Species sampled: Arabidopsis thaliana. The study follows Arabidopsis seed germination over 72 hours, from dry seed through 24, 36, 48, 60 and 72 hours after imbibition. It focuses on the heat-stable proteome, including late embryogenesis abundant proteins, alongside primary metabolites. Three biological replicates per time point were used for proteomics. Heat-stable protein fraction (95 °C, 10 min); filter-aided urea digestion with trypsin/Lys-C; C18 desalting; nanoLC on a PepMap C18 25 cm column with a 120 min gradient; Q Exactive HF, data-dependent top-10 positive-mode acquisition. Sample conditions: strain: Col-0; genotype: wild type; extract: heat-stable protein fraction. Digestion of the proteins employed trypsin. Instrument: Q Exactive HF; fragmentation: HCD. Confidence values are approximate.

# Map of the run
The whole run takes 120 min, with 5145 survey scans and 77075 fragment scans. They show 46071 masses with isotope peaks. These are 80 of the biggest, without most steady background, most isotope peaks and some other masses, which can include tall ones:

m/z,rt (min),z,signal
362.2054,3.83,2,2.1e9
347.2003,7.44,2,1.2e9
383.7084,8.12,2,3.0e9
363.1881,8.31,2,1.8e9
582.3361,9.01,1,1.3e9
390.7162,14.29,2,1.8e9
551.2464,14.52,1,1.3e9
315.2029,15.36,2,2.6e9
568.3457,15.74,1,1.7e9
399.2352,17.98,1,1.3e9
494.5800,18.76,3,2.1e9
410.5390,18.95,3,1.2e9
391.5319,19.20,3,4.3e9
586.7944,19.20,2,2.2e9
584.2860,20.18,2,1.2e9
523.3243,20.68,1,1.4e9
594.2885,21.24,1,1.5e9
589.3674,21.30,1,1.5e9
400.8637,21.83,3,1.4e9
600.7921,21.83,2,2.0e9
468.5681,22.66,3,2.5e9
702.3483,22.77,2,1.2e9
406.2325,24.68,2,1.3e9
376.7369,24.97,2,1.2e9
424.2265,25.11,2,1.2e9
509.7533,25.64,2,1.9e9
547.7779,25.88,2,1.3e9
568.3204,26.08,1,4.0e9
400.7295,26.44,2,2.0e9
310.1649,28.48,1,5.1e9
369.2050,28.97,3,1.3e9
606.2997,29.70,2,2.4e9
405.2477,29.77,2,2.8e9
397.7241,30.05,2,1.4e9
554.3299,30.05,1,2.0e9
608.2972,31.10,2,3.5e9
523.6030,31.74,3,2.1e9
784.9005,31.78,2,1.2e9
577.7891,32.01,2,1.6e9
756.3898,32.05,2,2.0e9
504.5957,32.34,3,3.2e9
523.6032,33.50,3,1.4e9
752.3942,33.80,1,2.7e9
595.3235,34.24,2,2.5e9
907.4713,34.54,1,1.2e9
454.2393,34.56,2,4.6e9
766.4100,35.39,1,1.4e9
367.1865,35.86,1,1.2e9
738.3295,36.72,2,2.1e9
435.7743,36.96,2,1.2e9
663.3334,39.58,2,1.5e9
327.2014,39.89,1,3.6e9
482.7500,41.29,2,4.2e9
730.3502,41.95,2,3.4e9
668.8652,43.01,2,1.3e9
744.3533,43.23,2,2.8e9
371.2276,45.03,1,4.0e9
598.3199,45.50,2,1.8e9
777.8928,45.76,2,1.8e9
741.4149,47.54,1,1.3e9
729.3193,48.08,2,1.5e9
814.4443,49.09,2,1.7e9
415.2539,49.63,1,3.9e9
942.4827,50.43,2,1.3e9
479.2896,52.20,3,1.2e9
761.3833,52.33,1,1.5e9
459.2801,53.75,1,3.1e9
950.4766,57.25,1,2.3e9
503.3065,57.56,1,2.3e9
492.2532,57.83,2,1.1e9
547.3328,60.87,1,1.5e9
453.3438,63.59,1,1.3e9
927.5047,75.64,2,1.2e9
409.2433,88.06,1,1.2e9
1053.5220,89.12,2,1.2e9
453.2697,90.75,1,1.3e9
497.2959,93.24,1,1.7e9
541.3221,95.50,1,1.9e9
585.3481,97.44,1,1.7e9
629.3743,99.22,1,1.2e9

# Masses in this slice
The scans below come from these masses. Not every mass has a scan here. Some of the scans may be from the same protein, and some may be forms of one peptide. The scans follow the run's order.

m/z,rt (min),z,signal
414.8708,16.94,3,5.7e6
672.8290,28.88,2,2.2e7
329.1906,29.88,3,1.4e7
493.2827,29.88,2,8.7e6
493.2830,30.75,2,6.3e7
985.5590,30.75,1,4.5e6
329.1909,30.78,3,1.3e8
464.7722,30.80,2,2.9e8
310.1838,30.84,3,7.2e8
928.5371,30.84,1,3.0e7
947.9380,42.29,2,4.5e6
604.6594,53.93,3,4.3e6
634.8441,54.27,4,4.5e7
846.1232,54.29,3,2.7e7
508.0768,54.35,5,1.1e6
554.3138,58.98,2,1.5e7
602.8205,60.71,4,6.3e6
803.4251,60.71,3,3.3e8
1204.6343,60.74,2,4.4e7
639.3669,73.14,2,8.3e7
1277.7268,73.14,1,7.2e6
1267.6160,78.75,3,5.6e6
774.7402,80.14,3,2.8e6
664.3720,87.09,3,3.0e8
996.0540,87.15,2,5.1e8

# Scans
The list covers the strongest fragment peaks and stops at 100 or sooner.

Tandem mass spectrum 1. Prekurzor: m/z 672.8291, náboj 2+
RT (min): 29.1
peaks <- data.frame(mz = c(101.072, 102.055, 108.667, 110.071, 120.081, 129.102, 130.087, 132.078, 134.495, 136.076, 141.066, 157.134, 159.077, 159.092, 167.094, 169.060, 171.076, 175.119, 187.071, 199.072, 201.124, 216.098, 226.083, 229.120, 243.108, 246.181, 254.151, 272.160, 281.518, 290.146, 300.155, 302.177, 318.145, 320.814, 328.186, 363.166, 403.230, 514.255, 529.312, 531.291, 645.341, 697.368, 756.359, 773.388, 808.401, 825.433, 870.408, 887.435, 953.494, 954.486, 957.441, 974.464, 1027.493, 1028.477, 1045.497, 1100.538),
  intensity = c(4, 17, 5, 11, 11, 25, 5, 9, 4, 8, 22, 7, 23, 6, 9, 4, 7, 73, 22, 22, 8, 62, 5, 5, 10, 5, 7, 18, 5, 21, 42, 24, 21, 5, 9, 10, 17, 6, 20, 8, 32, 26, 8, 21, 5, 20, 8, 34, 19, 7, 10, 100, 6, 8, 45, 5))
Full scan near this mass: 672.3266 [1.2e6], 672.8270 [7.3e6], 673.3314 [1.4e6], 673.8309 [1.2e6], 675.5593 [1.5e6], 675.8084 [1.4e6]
Assignment: ADLASNQNQLDR [near certain]
Labelled peaks: 101.072 (immonium Q); 159.077 (a2); 169.060 (b2-H2O); 175.119 (y1); 187.071 (b2); 201.124 (internal DL-CO); 229.120 (internal DL); 243.108 (internal NQ); 272.160 (a3); 290.146 (y2); 300.155 (b3); 403.230 (y3); 514.255 (y4-NH3); 531.291 (y4); 645.341 (y5); 756.359 (y6-NH3); 773.388 (y6); 870.408 (y7-NH3); 887.435 (y7); 957.441 (y8-NH3); 974.464 (y8); 1027.493 (y9-H2O); 1028.477 (y9-NH3); 1045.497 (y9)

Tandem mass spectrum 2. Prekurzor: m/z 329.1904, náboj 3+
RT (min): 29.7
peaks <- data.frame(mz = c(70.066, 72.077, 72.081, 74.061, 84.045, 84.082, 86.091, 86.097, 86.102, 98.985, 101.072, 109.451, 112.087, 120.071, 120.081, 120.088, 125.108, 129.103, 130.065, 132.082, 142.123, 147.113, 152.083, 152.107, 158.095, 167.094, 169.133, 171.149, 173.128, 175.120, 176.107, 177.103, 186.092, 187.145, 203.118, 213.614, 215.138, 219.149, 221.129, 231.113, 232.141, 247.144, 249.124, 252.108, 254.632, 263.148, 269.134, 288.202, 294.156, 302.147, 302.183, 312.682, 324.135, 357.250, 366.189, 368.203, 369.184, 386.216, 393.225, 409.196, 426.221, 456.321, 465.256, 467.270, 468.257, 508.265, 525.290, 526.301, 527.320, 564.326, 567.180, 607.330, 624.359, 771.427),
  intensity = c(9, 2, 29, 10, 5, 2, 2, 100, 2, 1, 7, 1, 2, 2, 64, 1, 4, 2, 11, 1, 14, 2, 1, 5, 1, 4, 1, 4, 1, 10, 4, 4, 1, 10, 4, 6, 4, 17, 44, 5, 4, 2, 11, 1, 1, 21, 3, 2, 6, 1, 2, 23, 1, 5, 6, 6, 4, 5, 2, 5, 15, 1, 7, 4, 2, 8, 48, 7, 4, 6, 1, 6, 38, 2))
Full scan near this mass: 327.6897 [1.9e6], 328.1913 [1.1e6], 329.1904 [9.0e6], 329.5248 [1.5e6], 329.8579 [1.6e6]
Assignment: LTFVVH[+57.0215]GR [very likely]
Labelled peaks: 72.081 (immonium V); 74.061 (immonium T); 86.097 (immonium L/I); 112.087 (immonium R-NH3); 120.081 (immonium F); 158.095 (y1-NH3); 175.120 (y1); 187.145 (a2); 213.614 (y3++); 215.138 (b2); 219.149 (internal FV-CO); 221.129 (internal TF-CO); 231.113 (internal TF-H2O); 232.141 (y2); 247.144 (internal FV); 249.124 (internal TF); 252.108 (internal H[+57.0215]G); 263.148 (y4++); 294.156 (internal VH[+57.0215]); 312.682 (y5++); 386.216 (y6++); 393.225 (internal VVH[+57.0215]); 409.196 (y3-NH3); 426.221 (y3); 508.265 (y4-NH3); 525.290 (y4); 607.330 (y5-NH3); 624.359 (y5); 771.427 (y6)

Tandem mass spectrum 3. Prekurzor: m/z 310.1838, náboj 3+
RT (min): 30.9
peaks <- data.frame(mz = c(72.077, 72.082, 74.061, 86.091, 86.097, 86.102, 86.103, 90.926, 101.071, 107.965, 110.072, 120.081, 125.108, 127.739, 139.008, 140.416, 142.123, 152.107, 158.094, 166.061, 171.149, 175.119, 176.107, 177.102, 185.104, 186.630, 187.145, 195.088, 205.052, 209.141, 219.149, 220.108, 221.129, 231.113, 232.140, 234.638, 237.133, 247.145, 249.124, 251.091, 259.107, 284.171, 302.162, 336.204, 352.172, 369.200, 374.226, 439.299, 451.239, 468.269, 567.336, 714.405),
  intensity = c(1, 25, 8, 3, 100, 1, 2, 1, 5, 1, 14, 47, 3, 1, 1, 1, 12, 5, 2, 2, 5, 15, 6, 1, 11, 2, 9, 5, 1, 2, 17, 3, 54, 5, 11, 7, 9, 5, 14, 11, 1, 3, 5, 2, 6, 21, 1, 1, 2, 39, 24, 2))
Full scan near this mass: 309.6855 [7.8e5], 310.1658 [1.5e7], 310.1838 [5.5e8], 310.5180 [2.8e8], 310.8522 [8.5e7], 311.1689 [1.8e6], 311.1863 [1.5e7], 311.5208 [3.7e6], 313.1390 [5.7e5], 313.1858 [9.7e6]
Against scan 2, the neutral mass is about 57.02 Da lighter. Shared peaks include scan 2's y1 and y2. Moved by the same mass, divided by the ion's charge: that scan's y3 to 369.200, y3++ to 185.104, y4 to 468.269, y4++ to 234.638, y5 to 567.336.
Assignment: LTFVVHGR [near certain]
Labelled peaks: 72.082 (immonium V); 74.061 (immonium T); 86.097 (immonium L/I); 110.072 (immonium H); 120.081 (immonium F); 158.094 (y1-NH3); 175.119 (y1); 185.104 (y3++); 187.145 (a2); 195.088 (internal HG); 209.141 (internal VH-CO); 219.149 (internal FV-CO); 221.129 (internal TF-CO); 231.113 (internal TF-H2O); 232.140 (y2); 234.638 (y4++); 237.133 (internal VH); 247.145 (internal FV); 249.124 (internal TF); 284.171 (y5++); 336.204 (internal VVH); 352.172 (y3-NH3); 369.200 (y3); 451.239 (y4-NH3); 468.269 (y4); 567.336 (y5); 714.405 (y6)

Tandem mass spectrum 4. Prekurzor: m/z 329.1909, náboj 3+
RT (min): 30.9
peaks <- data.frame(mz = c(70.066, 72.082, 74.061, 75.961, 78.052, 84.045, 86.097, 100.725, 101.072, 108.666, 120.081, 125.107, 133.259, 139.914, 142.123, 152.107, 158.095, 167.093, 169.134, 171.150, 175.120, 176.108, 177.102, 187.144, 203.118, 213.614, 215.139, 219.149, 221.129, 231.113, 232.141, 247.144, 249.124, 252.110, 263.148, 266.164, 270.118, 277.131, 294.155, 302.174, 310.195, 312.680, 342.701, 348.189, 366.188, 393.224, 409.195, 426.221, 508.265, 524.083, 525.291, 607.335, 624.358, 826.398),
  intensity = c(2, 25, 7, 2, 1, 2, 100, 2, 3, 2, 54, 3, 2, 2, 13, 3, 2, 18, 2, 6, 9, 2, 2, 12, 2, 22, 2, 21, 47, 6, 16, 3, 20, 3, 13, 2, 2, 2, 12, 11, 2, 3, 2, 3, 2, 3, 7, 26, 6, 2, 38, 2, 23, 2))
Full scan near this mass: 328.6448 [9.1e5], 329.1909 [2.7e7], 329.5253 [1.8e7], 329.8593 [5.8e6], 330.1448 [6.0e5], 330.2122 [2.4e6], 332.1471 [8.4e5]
Same precursor as scan 2. Shared peaks include that scan's y1, y2, y3, y3++, y4, y4++, y5 and y5++.
Assignment: LTFVVH[+57.0215]GR [very likely]
Labelled peaks: 72.082 (immonium V); 74.061 (immonium T); 86.097 (immonium L/I); 120.081 (immonium F); 158.095 (y1-NH3); 175.120 (y1); 187.144 (a2); 213.614 (y3++); 215.139 (b2); 219.149 (internal FV-CO); 221.129 (internal TF-CO); 231.113 (internal TF-H2O); 232.141 (y2); 247.144 (internal FV); 249.124 (internal TF); 252.110 (internal H[+57.0215]G); 263.148 (y4++); 266.164 (internal VH[+57.0215]-CO); 294.155 (internal VH[+57.0215]); 312.680 (y5++); 348.189 (internal TFV); 393.224 (internal VVH[+57.0215]); 409.195 (y3-NH3); 426.221 (y3); 508.265 (y4-NH3); 525.291 (y4); 607.335 (y5-NH3); 624.358 (y5)

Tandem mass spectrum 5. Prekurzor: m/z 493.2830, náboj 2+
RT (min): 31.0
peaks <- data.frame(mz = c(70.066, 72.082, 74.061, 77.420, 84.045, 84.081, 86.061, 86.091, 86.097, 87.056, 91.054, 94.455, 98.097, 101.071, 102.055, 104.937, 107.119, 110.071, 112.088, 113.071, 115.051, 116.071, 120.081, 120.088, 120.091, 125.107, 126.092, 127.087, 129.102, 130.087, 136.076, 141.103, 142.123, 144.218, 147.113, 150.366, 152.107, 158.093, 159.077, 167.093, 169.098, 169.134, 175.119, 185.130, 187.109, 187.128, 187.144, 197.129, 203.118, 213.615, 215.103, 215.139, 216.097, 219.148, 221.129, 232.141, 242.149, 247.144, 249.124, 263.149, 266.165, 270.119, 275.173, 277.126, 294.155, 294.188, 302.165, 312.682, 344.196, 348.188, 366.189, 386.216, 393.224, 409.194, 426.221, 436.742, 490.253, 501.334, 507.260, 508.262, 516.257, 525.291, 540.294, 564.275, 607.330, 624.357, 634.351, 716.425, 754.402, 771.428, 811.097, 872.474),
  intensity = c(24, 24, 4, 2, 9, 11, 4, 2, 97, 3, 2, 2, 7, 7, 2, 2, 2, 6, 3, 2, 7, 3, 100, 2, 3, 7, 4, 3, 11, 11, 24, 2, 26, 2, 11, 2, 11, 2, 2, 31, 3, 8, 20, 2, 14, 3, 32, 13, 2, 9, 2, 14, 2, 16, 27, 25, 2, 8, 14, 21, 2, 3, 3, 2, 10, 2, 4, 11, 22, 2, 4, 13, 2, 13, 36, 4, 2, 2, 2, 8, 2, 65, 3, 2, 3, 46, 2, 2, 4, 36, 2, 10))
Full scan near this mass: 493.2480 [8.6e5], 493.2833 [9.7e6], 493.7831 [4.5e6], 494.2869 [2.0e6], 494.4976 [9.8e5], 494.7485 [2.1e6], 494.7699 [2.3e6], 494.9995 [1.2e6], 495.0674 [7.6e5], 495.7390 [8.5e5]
The same neutral mass as scan 4, at another charge and at about the same time. The peaks in common include scan 4's b2, y1, y2, y3, y4, y4++, y5 and y5++.
Assignment: LTFVVH[+57.0215]GR [very likely]
Labelled peaks: 72.082 (immonium V); 74.061 (immonium T); 86.097 (immonium L/I); 110.071 (immonium H); 112.088 (immonium R-NH3); 120.081 (immonium F); 158.093 (y1-NH3); 175.119 (y1); 187.144 (a2); 197.129 (b2-H2O); 215.139 (b2); 219.148 (internal FV-CO); 221.129 (internal TF-CO); 232.141 (y2); 247.144 (internal FV); 249.124 (internal TF); 263.149 (y4++); 294.155 (internal VH[+57.0215]); 312.682 (y5++); 344.196 (b3-H2O); 386.216 (y6++); 393.224 (internal VVH[+57.0215]); 409.194 (y3-NH3); 426.221 (y3); 436.742 (y7++); 508.262 (y4-NH3); 525.291 (y4); 540.294 (internal FVVH[+57.0215]); 607.330 (y5-NH3); 624.357 (y5); 754.402 (y6-NH3); 771.428 (y6); 872.474 (y7)

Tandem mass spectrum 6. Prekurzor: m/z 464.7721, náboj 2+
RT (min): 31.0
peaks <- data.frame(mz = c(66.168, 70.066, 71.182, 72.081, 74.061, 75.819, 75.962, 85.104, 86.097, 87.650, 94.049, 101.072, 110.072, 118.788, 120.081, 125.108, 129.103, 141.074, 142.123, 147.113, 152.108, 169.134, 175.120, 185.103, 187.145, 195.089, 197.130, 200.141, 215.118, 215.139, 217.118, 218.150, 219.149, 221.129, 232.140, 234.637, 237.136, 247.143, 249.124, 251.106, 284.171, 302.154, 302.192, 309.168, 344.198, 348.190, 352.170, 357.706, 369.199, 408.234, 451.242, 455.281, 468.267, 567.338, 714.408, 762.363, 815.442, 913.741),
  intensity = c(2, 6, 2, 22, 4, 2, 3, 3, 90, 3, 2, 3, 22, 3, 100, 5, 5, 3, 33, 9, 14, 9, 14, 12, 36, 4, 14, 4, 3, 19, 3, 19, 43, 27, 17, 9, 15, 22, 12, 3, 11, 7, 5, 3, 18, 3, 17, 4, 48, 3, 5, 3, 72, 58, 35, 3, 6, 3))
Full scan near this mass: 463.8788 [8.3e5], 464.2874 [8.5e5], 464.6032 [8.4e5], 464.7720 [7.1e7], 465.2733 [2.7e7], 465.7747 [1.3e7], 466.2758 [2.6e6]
Same neutral mass as scan 3, at another charge and at about the same time. Recurring here: that scan's y1, y2, y3, y4, y4++, y5, y5++ and y6.
Assignment: LTFVVHGR [near certain]
Labelled peaks: 72.081 (immonium V); 74.061 (immonium T); 86.097 (immonium L/I); 110.072 (immonium H); 120.081 (immonium F); 175.120 (y1); 187.145 (a2); 195.089 (internal HG); 197.130 (b2-H2O); 215.139 (b2); 219.149 (internal FV-CO); 221.129 (internal TF-CO); 232.140 (y2); 234.637 (y4++); 237.136 (internal VH); 247.143 (internal FV); 249.124 (internal TF); 284.171 (y5++); 344.198 (b3-H2O); 348.190 (internal TFV); 352.170 (y3-NH3); 357.706 (y6++); 369.199 (y3); 408.234 (y7++); 451.242 (y4-NH3); 468.267 (y4); 567.338 (y5); 714.408 (y6); 815.442 (y7)

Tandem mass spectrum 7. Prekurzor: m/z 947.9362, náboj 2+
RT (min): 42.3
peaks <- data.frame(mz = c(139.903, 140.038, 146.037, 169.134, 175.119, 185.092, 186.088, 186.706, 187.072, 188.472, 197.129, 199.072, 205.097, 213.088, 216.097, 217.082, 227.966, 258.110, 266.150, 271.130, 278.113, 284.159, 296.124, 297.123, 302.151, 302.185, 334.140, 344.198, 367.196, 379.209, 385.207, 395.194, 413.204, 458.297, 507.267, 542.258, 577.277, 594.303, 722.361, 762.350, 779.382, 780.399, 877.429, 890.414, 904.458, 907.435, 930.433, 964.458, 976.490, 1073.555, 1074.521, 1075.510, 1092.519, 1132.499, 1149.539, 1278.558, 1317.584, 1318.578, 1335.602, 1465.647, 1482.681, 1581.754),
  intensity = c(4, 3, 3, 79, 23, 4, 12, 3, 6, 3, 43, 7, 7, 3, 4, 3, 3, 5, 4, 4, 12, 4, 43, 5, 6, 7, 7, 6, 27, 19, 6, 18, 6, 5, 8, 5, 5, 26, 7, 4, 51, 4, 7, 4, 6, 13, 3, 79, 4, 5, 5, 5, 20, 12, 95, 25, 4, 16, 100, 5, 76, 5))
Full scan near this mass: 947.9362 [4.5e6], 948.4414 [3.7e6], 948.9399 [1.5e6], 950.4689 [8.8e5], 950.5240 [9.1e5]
Assignment: ESPVFGEGQGQGQSQGFR [near certain]
Labelled peaks: 169.134 (internal PV-CO); 175.119 (y1); 185.092 (internal SP); 186.088 (internal GQ); 187.072 (internal GE); 197.129 (internal PV); 199.072 (b2-H2O); 205.097 (internal FG); 216.097 (internal QS); 217.082 (b2); 266.150 (internal SPV-H2O); 284.159 (internal SPV); 296.124 (b3-H2O); 334.140 (internal FGE); 344.198 (internal PVF); 379.209 (y3); 385.207 (a4); 395.194 (b4-H2O); 413.204 (b4); 507.267 (y4); 542.258 (b5-H2O); 577.277 (y5-NH3); 594.303 (y5); 722.361 (y6); 762.350 (y7-NH3); 779.382 (y7); 890.414 (y8-NH3); 907.435 (y8); 964.458 (y9); 1092.519 (y10); 1149.539 (y11); 1317.584 (y13-H2O); 1318.578 (y13-NH3); 1335.602 (y13); 1465.647 (y14-NH3); 1482.681 (y14); 1581.754 (y15)

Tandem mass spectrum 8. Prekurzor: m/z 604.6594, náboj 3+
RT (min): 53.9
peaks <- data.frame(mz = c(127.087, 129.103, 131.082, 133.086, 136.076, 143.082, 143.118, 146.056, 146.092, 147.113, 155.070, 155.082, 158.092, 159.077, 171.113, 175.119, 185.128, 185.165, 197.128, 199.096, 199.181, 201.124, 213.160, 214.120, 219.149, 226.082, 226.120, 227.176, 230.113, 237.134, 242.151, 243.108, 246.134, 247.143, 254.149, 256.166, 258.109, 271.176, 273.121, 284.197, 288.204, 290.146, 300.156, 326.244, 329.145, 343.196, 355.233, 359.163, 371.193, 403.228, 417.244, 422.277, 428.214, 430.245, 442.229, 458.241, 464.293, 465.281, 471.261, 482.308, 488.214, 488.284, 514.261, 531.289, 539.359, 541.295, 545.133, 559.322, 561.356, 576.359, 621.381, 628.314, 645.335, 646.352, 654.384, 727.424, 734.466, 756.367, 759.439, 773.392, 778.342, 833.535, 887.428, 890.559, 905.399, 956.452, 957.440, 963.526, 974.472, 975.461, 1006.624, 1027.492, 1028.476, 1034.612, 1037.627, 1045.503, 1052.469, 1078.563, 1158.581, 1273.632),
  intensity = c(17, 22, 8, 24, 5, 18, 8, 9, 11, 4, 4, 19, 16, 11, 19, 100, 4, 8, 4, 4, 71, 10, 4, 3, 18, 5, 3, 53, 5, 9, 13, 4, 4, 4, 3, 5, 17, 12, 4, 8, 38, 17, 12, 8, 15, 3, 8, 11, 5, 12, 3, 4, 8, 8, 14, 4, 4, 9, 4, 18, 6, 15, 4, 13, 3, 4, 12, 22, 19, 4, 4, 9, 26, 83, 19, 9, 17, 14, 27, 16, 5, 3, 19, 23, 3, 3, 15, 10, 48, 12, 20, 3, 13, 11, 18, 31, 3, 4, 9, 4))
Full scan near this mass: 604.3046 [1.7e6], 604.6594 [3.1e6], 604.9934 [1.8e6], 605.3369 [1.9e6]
Against scan 1, this peptide measures about 467.31 Da heavier. The peaks in common include that scan's y2, y3, y4, y5, y6, y7, y8 and y9. Shifted by that mass: that scan's b2 to 654.384 (b7 here).
Assignment: ILVAAADLASNQNQLDR [near certain]
Labelled peaks: 158.092 (y1-NH3); 175.119 (y1); 199.181 (a2); 214.120 (internal AAA); 227.176 (b2); 242.151 (internal VAA); 258.109 (internal AAD); 273.121 (y2-NH3); 284.197 (internal LVA); 290.146 (y2); 300.156 (internal ADL); 326.244 (b3); 329.145 (internal AAAD); 355.233 (internal LVAA); 371.193 (internal AADL); 403.228 (y3); 514.261 (y4-NH3); 531.289 (y4); 539.359 (b6); 628.314 (y5-NH3); 645.335 (y5); 654.384 (b7); 756.367 (y6-NH3); 773.392 (y6); 887.428 (y7); 956.452 (y8-H2O); 957.440 (y8-NH3); 974.472 (y8); 1027.492 (y9-H2O); 1028.476 (y9-NH3); 1045.503 (y9); 1158.581 (y10); 1273.632 (y11)

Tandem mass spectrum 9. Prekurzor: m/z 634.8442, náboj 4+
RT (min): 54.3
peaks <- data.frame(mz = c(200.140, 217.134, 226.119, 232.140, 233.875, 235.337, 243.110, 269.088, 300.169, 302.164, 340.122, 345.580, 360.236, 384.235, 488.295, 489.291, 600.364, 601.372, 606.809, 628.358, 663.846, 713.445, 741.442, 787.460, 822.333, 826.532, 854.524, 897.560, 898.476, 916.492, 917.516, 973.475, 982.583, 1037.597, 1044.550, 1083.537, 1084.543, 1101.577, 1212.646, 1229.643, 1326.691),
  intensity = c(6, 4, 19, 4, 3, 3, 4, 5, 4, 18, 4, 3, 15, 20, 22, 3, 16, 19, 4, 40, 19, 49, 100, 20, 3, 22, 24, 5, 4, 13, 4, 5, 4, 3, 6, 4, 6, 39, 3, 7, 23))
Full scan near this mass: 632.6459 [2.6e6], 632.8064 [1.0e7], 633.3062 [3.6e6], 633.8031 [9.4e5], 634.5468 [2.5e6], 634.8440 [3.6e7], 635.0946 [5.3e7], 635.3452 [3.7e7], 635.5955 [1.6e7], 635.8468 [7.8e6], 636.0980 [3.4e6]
Assignment: NLRPFLIAGNNPQGQEWLQGRK [near certain]
Labelled peaks: 200.140 (a2); 226.119 (internal PQ); 232.140 (b4-H2O++); 243.110 (internal AGN); 300.169 (internal WL); 360.236 (y3); 384.235 (b3); 488.295 (y4); 600.364 (a5); 601.372 (y5); 606.809 (y10-NH3++); 628.358 (b5); 663.846 (y11++); 713.445 (a6); 741.442 (b6); 787.460 (y6); 826.532 (a7); 854.524 (b7); 898.476 (y16++); 916.492 (y7); 982.583 (b9); 1044.550 (y8); 1084.543 (y9-NH3); 1101.577 (y9); 1229.643 (y10); 1326.691 (y11)

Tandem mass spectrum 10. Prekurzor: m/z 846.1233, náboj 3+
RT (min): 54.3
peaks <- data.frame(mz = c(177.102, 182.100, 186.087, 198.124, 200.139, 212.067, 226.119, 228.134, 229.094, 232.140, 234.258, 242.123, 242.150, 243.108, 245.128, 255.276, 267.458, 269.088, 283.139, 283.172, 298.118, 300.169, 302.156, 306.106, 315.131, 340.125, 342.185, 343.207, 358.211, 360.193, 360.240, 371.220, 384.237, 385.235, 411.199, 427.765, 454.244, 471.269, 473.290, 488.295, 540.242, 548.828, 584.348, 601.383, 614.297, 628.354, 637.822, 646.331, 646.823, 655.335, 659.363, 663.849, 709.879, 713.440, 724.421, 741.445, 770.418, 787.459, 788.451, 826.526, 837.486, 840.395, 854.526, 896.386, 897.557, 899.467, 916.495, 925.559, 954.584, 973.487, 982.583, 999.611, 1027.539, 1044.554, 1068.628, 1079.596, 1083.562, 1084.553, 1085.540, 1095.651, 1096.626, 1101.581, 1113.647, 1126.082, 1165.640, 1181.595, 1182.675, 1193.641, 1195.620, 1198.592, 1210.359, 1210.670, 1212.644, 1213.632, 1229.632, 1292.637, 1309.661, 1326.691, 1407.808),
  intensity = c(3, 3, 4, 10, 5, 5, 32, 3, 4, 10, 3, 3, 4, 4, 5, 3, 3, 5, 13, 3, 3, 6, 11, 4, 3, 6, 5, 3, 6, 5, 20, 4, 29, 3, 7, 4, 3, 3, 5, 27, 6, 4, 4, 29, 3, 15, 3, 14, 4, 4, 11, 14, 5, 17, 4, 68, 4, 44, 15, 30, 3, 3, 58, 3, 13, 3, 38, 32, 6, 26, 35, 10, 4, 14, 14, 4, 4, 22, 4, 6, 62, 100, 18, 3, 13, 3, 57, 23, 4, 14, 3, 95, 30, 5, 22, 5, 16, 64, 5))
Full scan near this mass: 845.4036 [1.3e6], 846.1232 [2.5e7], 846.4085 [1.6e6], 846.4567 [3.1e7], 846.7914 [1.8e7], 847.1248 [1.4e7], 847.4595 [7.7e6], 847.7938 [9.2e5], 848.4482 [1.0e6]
The same neutral mass as scan 9, at another charge and at about the same time. The peaks in common include that scan's y5, y6, y7, y8, y9, y10, y11 and y11++.
Assignment: NLRPFLIAGNNPQGQEWLQGRK [near certain]
Labelled peaks: 186.087 (internal QG); 198.124 (internal PQ-CO); 200.139 (a2); 226.119 (internal PQ); 228.134 (b2); 229.094 (internal NN); 232.140 (b4-H2O++); 242.150 (internal LQ); 243.108 (internal AGN); 245.128 (internal PF); 283.139 (internal PQG); 300.169 (internal WL); 315.131 (internal GQE); 342.185 (internal QGR); 343.207 (y3-NH3); 358.211 (internal PFL); 360.240 (y3); 371.220 (b6++); 384.237 (b3); 411.199 (internal PQGQ); 427.765 (b7++); 471.269 (y4-NH3); 488.295 (y4); 540.242 (internal PQGQE); 548.828 (b10++); 584.348 (y5-NH3); 601.383 (y5); 628.354 (b5); 655.335 (y11-NH3++); 663.849 (y11++); 709.879 (b13-NH3++); 724.421 (b6-NH3); 741.445 (b6); 770.418 (y6-NH3); 787.459 (y6); 826.526 (a7); 837.486 (b7-NH3); 854.526 (b7); 899.467 (y7-NH3); 916.495 (y7); 925.559 (b8); 954.584 (a9); 982.583 (b9); 1027.539 (y8-NH3); 1044.554 (y8); 1068.628 (a10); 1079.596 (b10-NH3); 1083.562 (y9-H2O); 1084.553 (y9-NH3); 1096.626 (b10); 1101.581 (y9); 1182.675 (a11); 1193.641 (b11-NH3); 1195.620 (b21++); 1210.670 (b11); 1229.632 (y10); 1309.661 (y11-NH3); 1326.691 (y11)

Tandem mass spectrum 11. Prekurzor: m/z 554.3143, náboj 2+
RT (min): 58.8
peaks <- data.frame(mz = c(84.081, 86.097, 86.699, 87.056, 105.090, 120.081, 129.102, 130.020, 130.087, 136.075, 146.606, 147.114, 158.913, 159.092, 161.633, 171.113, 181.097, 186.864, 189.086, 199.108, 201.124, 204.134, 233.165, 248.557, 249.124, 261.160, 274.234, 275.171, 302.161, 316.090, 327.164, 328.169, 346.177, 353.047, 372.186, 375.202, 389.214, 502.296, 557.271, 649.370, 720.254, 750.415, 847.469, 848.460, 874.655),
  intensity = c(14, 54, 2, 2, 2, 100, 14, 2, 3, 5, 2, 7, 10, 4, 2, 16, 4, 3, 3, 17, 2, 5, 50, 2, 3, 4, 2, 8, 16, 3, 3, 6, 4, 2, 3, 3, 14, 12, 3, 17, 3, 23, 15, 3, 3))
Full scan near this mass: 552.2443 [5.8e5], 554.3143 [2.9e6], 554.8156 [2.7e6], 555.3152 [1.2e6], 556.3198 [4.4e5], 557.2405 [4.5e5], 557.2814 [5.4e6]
Assignment: FLPTFLNAGK [near certain]
Labelled peaks: 84.081 (immonium K-NH3); 86.097 (immonium L/I); 87.056 (immonium N); 120.081 (immonium F); 129.102 (y1-H2O); 130.087 (y1-NH3); 147.114 (y1); 171.113 (internal PT-CO); 181.097 (internal PT-H2O); 199.108 (internal PT); 204.134 (y2); 233.165 (a2); 249.124 (internal TF); 261.160 (b2); 275.171 (y3); 346.177 (internal PTF); 372.186 (y4-NH3); 375.202 (internal FLN); 389.214 (y4); 502.296 (y5); 649.370 (y6); 750.415 (y7); 847.469 (y8)

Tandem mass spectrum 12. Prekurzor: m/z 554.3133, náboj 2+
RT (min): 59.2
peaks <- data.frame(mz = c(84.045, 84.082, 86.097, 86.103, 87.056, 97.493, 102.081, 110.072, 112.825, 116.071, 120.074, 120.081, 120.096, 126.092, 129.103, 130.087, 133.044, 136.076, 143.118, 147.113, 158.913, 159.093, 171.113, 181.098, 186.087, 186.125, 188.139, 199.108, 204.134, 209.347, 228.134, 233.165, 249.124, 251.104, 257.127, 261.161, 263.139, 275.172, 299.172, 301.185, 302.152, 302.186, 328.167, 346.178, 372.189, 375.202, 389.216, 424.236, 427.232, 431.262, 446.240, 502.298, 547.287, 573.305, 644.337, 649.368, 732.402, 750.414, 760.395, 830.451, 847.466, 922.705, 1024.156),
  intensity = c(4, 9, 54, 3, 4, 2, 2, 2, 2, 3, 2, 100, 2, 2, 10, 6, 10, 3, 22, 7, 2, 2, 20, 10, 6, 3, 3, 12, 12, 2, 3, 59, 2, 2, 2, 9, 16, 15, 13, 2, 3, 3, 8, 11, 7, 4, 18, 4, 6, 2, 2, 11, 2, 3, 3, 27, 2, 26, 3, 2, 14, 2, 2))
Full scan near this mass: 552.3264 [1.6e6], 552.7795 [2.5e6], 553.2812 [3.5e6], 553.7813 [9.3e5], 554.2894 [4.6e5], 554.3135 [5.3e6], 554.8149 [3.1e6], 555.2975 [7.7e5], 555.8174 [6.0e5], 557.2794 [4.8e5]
The same precursor as scan 11 and at about the same time. Recurring here: scan 11's y1, y2, y3, y4, y5, y6, y7 and y8.
Assignment: FLPTFLNAGK [near certain]
Labelled peaks: 84.082 (immonium K-NH3); 86.097 (immonium L/I); 87.056 (immonium N); 120.081 (immonium F); 129.103 (y1-H2O); 130.087 (y1-NH3); 147.113 (y1); 171.113 (internal PT-CO); 181.098 (internal PT-H2O); 186.087 (internal NA); 186.125 (y2-H2O); 199.108 (internal PT); 204.134 (y2); 228.134 (internal LN); 233.165 (a2); 249.124 (internal TF); 261.161 (b2); 275.172 (y3); 299.172 (internal LNA); 328.167 (internal PTF-H2O); 346.178 (internal PTF); 372.189 (y4-NH3); 375.202 (internal FLN); 389.216 (y4); 424.236 (y8++); 446.240 (internal FLNA); 502.298 (y5); 573.305 (internal PTFLN); 644.337 (internal PTFLNA); 649.368 (y6); 732.402 (y7-H2O); 750.414 (y7); 830.451 (y8-NH3); 847.466 (y8)

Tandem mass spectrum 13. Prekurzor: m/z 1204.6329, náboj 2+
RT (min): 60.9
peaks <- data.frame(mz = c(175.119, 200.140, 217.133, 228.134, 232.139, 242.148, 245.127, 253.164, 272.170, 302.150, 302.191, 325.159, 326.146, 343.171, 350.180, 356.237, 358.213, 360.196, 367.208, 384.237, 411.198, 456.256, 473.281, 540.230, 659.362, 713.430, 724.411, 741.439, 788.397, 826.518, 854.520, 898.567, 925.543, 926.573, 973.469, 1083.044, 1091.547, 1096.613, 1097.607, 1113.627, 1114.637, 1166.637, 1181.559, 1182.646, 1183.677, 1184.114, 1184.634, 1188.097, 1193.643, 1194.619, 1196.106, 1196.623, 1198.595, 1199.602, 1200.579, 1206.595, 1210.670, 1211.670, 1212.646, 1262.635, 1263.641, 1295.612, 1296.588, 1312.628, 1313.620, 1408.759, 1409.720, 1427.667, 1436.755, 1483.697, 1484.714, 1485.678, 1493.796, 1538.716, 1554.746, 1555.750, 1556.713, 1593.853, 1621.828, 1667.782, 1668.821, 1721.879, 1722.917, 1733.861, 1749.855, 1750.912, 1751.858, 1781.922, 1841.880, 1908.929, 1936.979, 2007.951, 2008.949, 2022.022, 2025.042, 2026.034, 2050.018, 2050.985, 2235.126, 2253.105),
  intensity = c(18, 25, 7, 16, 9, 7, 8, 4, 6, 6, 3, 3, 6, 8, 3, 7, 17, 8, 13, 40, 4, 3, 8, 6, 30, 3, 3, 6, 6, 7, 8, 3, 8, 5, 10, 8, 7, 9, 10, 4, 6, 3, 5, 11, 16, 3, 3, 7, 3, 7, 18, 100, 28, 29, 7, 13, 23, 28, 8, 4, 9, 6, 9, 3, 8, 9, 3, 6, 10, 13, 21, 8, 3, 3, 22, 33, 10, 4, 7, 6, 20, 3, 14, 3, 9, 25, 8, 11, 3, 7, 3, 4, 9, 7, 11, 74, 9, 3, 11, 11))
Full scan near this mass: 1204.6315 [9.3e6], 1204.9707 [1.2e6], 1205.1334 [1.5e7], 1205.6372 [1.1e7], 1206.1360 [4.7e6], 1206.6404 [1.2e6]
Against scan 9, the neutral mass is about 128.10 Da lighter. Shared peaks include scan 9's b3, b6 and b7. Moved by the same mass: scan 9's y3 to 232.139 (y2 here), y4 to 360.196 (y3 here), y5 to 473.281 (y4 here), y6 to 659.362 (y5 here), y7 to 788.397 (y6 here).
Assignment: NLRPFLIAGNNPQGQEWLQGR [near certain]
Labelled peaks: 175.119 (y1); 200.140 (a2); 228.134 (b2); 232.139 (y2); 242.148 (internal IAG); 326.146 (internal NNP); 343.171 (y3-NH3); 356.237 (a3); 358.213 (internal PFL); 360.196 (y3); 367.208 (b3-NH3); 384.237 (b3); 411.198 (internal PQGQ); 456.256 (y4-NH3); 473.281 (y4); 659.362 (y5); 724.411 (b6-NH3); 741.439 (b6); 788.397 (y6); 854.520 (b7); 973.469 (y8); 1096.613 (b10); 1097.607 (b10 13C); 1181.559 (y10-NH3); 1193.643 (b11-NH3); 1196.106 (p-NH3++); 1198.595 (y10); 1199.602 (y10 13C); 1210.670 (b11); 1211.670 (b11 13C); 1295.612 (y11-NH3); 1312.628 (y11); 1483.697 (y13); 1554.746 (y14); 1555.750 (y14 13C); 2025.042 (y18)

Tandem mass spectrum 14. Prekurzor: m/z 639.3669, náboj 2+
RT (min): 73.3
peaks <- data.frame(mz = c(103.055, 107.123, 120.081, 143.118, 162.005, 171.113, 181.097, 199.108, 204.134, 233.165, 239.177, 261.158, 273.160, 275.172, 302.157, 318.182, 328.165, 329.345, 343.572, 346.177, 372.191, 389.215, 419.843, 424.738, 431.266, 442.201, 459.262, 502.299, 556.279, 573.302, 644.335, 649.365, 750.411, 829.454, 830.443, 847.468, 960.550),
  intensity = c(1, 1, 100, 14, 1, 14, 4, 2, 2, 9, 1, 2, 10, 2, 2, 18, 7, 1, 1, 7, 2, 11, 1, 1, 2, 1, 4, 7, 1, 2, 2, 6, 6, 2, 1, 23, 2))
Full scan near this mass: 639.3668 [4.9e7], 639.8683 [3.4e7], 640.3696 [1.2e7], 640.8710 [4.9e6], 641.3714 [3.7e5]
Compared with scan 11, the neutral mass is about 170.11 Da heavier. The peaks in common include that scan's y2, y3, y4, y5, y6, y7 and y8. Shifted by that mass: scan 11's b2 to 431.266 (b4 here).
Assignment: GLFLPTFLNAGK [near certain]
Labelled peaks: 120.081 (immonium F); 143.118 (a2); 171.113 (b2); 181.097 (internal PT-H2O); 199.108 (internal PT); 204.134 (y2); 233.165 (internal LF-CO); 261.158 (internal LF); 275.172 (y3); 318.182 (b3); 328.165 (internal PTF-H2O); 346.177 (internal PTF); 372.191 (y4-NH3); 389.215 (y4); 431.266 (b4); 459.262 (internal FLPT); 502.299 (y5); 573.302 (internal PTFLN); 649.365 (y6); 750.411 (y7); 829.454 (y8-H2O); 830.443 (y8-NH3); 847.468 (y8); 960.550 (y9)

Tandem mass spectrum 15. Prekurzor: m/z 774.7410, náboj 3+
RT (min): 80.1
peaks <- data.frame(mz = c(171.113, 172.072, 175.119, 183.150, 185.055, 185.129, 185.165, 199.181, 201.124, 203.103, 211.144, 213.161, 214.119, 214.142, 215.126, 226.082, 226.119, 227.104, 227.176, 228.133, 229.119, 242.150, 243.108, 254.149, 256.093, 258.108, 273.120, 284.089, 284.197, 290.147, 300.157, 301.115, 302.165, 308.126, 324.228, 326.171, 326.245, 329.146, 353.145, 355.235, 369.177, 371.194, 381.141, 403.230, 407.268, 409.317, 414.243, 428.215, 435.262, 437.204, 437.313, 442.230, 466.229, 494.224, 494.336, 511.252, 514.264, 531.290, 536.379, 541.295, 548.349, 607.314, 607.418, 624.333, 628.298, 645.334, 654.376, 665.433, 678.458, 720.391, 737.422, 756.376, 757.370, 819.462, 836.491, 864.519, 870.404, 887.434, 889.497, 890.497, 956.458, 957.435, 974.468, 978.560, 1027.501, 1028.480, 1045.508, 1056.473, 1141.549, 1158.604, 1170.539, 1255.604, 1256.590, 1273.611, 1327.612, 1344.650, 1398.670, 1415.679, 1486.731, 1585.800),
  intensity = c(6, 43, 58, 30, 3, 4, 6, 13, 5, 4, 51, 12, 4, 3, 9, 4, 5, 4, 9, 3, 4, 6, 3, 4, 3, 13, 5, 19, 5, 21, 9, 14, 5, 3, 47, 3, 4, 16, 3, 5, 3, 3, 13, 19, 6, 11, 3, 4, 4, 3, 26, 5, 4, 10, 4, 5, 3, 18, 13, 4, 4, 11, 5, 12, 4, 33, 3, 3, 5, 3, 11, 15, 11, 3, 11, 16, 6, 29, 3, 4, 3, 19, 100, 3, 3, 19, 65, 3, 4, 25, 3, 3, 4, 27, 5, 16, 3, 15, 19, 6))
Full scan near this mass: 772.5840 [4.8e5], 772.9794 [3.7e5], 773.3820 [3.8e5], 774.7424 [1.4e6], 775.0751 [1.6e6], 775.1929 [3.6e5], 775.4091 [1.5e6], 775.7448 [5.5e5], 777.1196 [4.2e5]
Against scan 8, this peptide measures about 510.24 Da heavier. Shared peaks include scan 8's y2, y3, y4, y5, y7, y8, y9 and y11. Shifted by that mass: scan 8's b2 to 737.422 (b7 here), b3 to 836.491 (b8 here).
Assignment: GNEPLILVAAADLASNQNQLDR [near certain]
Labelled peaks: 171.113 (internal VA); 172.072 (b2); 175.119 (y1); 183.150 (internal PL-CO); 185.129 (internal LA); 185.165 (internal LV-CO); 199.181 (internal LI-CO); 201.124 (internal DL-CO); 211.144 (internal PL); 213.161 (internal LV); 214.119 (internal AAA); 227.104 (internal EP); 227.176 (internal LI); 229.119 (internal DL); 242.150 (internal QL); 243.108 (internal NQ); 258.108 (internal AAD); 273.120 (a3); 284.089 (b3-NH3); 284.197 (internal LVA); 290.147 (y2); 300.157 (internal ADL); 301.115 (b3); 324.228 (internal PLI); 326.245 (internal ILV); 329.146 (internal AAAD); 355.235 (internal LVAA); 371.194 (internal AADL); 381.141 (b4-NH3); 403.230 (y3); 437.313 (internal PLIL); 494.224 (b5-NH3); 511.252 (b5); 514.264 (y4-NH3); 531.290 (y4); 536.379 (internal PLILV); 607.314 (b6-NH3); 607.418 (internal PLILVA); 624.333 (b6); 645.334 (y5); 720.391 (b7-NH3); 737.422 (b7); 819.462 (b8-NH3); 836.491 (b8); 870.404 (y7-NH3); 887.434 (y7); 890.497 (b9-NH3); 956.458 (y8-H2O); 957.435 (y8-NH3); 974.468 (y8); 978.560 (b10); 1027.501 (y9-H2O); 1028.480 (y9-NH3); 1045.508 (y9); 1255.604 (y11-H2O); 1256.590 (y11-NH3); 1273.611 (y11); 1344.650 (y12); 1398.670 (y13-NH3); 1415.679 (y13); 1486.731 (y14); 1585.800 (y15)

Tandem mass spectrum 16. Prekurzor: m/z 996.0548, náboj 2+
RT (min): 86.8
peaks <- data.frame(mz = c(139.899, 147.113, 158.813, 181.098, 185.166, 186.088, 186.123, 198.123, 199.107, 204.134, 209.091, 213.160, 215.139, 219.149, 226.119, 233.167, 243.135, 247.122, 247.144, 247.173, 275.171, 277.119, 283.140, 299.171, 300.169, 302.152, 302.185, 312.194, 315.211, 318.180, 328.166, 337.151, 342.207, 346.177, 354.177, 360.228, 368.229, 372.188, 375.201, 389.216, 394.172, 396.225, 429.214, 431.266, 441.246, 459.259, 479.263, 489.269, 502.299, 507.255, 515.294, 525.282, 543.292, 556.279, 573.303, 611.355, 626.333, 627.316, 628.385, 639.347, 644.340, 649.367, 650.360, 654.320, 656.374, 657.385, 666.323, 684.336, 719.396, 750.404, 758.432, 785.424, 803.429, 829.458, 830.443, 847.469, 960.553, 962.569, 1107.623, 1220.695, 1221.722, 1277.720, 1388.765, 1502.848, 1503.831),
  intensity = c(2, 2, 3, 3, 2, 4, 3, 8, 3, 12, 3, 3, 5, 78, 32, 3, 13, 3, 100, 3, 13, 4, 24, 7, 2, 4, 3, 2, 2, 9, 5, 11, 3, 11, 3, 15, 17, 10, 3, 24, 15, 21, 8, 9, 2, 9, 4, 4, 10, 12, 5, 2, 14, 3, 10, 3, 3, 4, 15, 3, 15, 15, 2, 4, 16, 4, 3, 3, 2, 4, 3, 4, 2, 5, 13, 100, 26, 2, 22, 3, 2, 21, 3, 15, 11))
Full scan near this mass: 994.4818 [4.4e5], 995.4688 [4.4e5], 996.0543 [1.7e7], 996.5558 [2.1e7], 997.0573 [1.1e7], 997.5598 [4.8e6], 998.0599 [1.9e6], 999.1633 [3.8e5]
Compared with scan 14, the neutral mass is about 713.38 Da heavier. The peaks in common include that scan's y2, y3, y4, y5, y6, y8 and y9.
Assignment: FVIEPQGLFLPTFLNAGK [near certain]
Labelled peaks: 147.113 (y1); 181.098 (internal PT-H2O); 185.166 (internal VI-CO); 186.088 (internal QG); 186.123 (y2-H2O); 198.123 (internal PQ-CO); 199.107 (internal PT); 204.134 (y2); 213.160 (internal VI); 215.139 (internal IE-CO); 219.149 (a2); 226.119 (internal PQ); 243.135 (internal IE); 247.144 (b2); 275.171 (y3); 283.140 (internal PQG); 299.171 (internal QGL); 312.194 (internal LPT); 318.180 (internal GLF); 328.166 (internal PTF-H2O); 346.177 (internal PTF); 360.228 (b3); 372.188 (y4-NH3); 375.201 (internal FLN); 389.216 (y4); 396.225 (internal PQGL); 431.266 (internal GLFL); 459.259 (internal FLPT); 489.269 (b4); 502.299 (y5); 543.292 (internal PQGLF); 573.303 (internal PTFLN); 644.340 (internal PTFLNA); 649.367 (y6); 656.374 (internal PQGLFL); 829.458 (y8-H2O); 830.443 (y8-NH3); 847.469 (y8); 960.553 (y9); 1107.623 (y10); 1220.695 (y11); 1277.720 (y12); 1388.765 (y13-NH3); 1502.848 (y14)

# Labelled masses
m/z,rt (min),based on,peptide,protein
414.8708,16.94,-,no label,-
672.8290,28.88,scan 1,ADLASNQNQLDR,CRB
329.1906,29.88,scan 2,LTFVVH[+57.0215]GR,CRB
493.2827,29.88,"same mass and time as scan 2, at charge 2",LTFVVH[+57.0215]GR,CRB
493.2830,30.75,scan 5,LTFVVH[+57.0215]GR,CRB
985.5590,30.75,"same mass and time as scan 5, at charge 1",LTFVVH[+57.0215]GR,CRB
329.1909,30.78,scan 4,LTFVVH[+57.0215]GR,CRB
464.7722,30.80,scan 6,LTFVVHGR,CRB
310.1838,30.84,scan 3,LTFVVHGR,CRB
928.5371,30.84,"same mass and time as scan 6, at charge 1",LTFVVHGR,CRB
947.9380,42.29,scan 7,ESPVFGEGQGQGQSQGFR,CRB
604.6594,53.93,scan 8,ILVAAADLASNQNQLDR,CRB
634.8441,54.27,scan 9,NLRPFLIAGNNPQGQEWLQGRK,CRB
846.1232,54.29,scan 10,NLRPFLIAGNNPQGQEWLQGRK,CRB
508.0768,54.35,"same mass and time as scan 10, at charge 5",NLRPFLIAGNNPQGQEWLQGRK,CRB
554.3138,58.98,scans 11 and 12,FLPTFLNAGK,CRB
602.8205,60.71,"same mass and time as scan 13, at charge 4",NLRPFLIAGNNPQGQEWLQGR,CRB
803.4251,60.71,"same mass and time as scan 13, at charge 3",NLRPFLIAGNNPQGQEWLQGR,CRB
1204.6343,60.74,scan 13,NLRPFLIAGNNPQGQEWLQGR,CRB
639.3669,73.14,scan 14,GLFLPTFLNAGK,CRB
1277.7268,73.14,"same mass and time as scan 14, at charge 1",GLFLPTFLNAGK,CRB
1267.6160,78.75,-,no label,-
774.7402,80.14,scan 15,GNEPLILVAAADLASNQNQLDR,CRB
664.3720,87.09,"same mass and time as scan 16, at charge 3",FVIEPQGLFLPTFLNAGK,CRB
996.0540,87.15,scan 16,FVIEPQGLFLPTFLNAGK,CRB

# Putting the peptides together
- Scans 1, 2, 3, 4, 5, 6, 7, 8, 9, 10, 11, 12, 13, 14, 15 and 16: 10 peptides of 12S seed storage protein CRB (CRB, P15456). These scans cover residues 71-96, 112-129 and 158-201 of its 455 residues.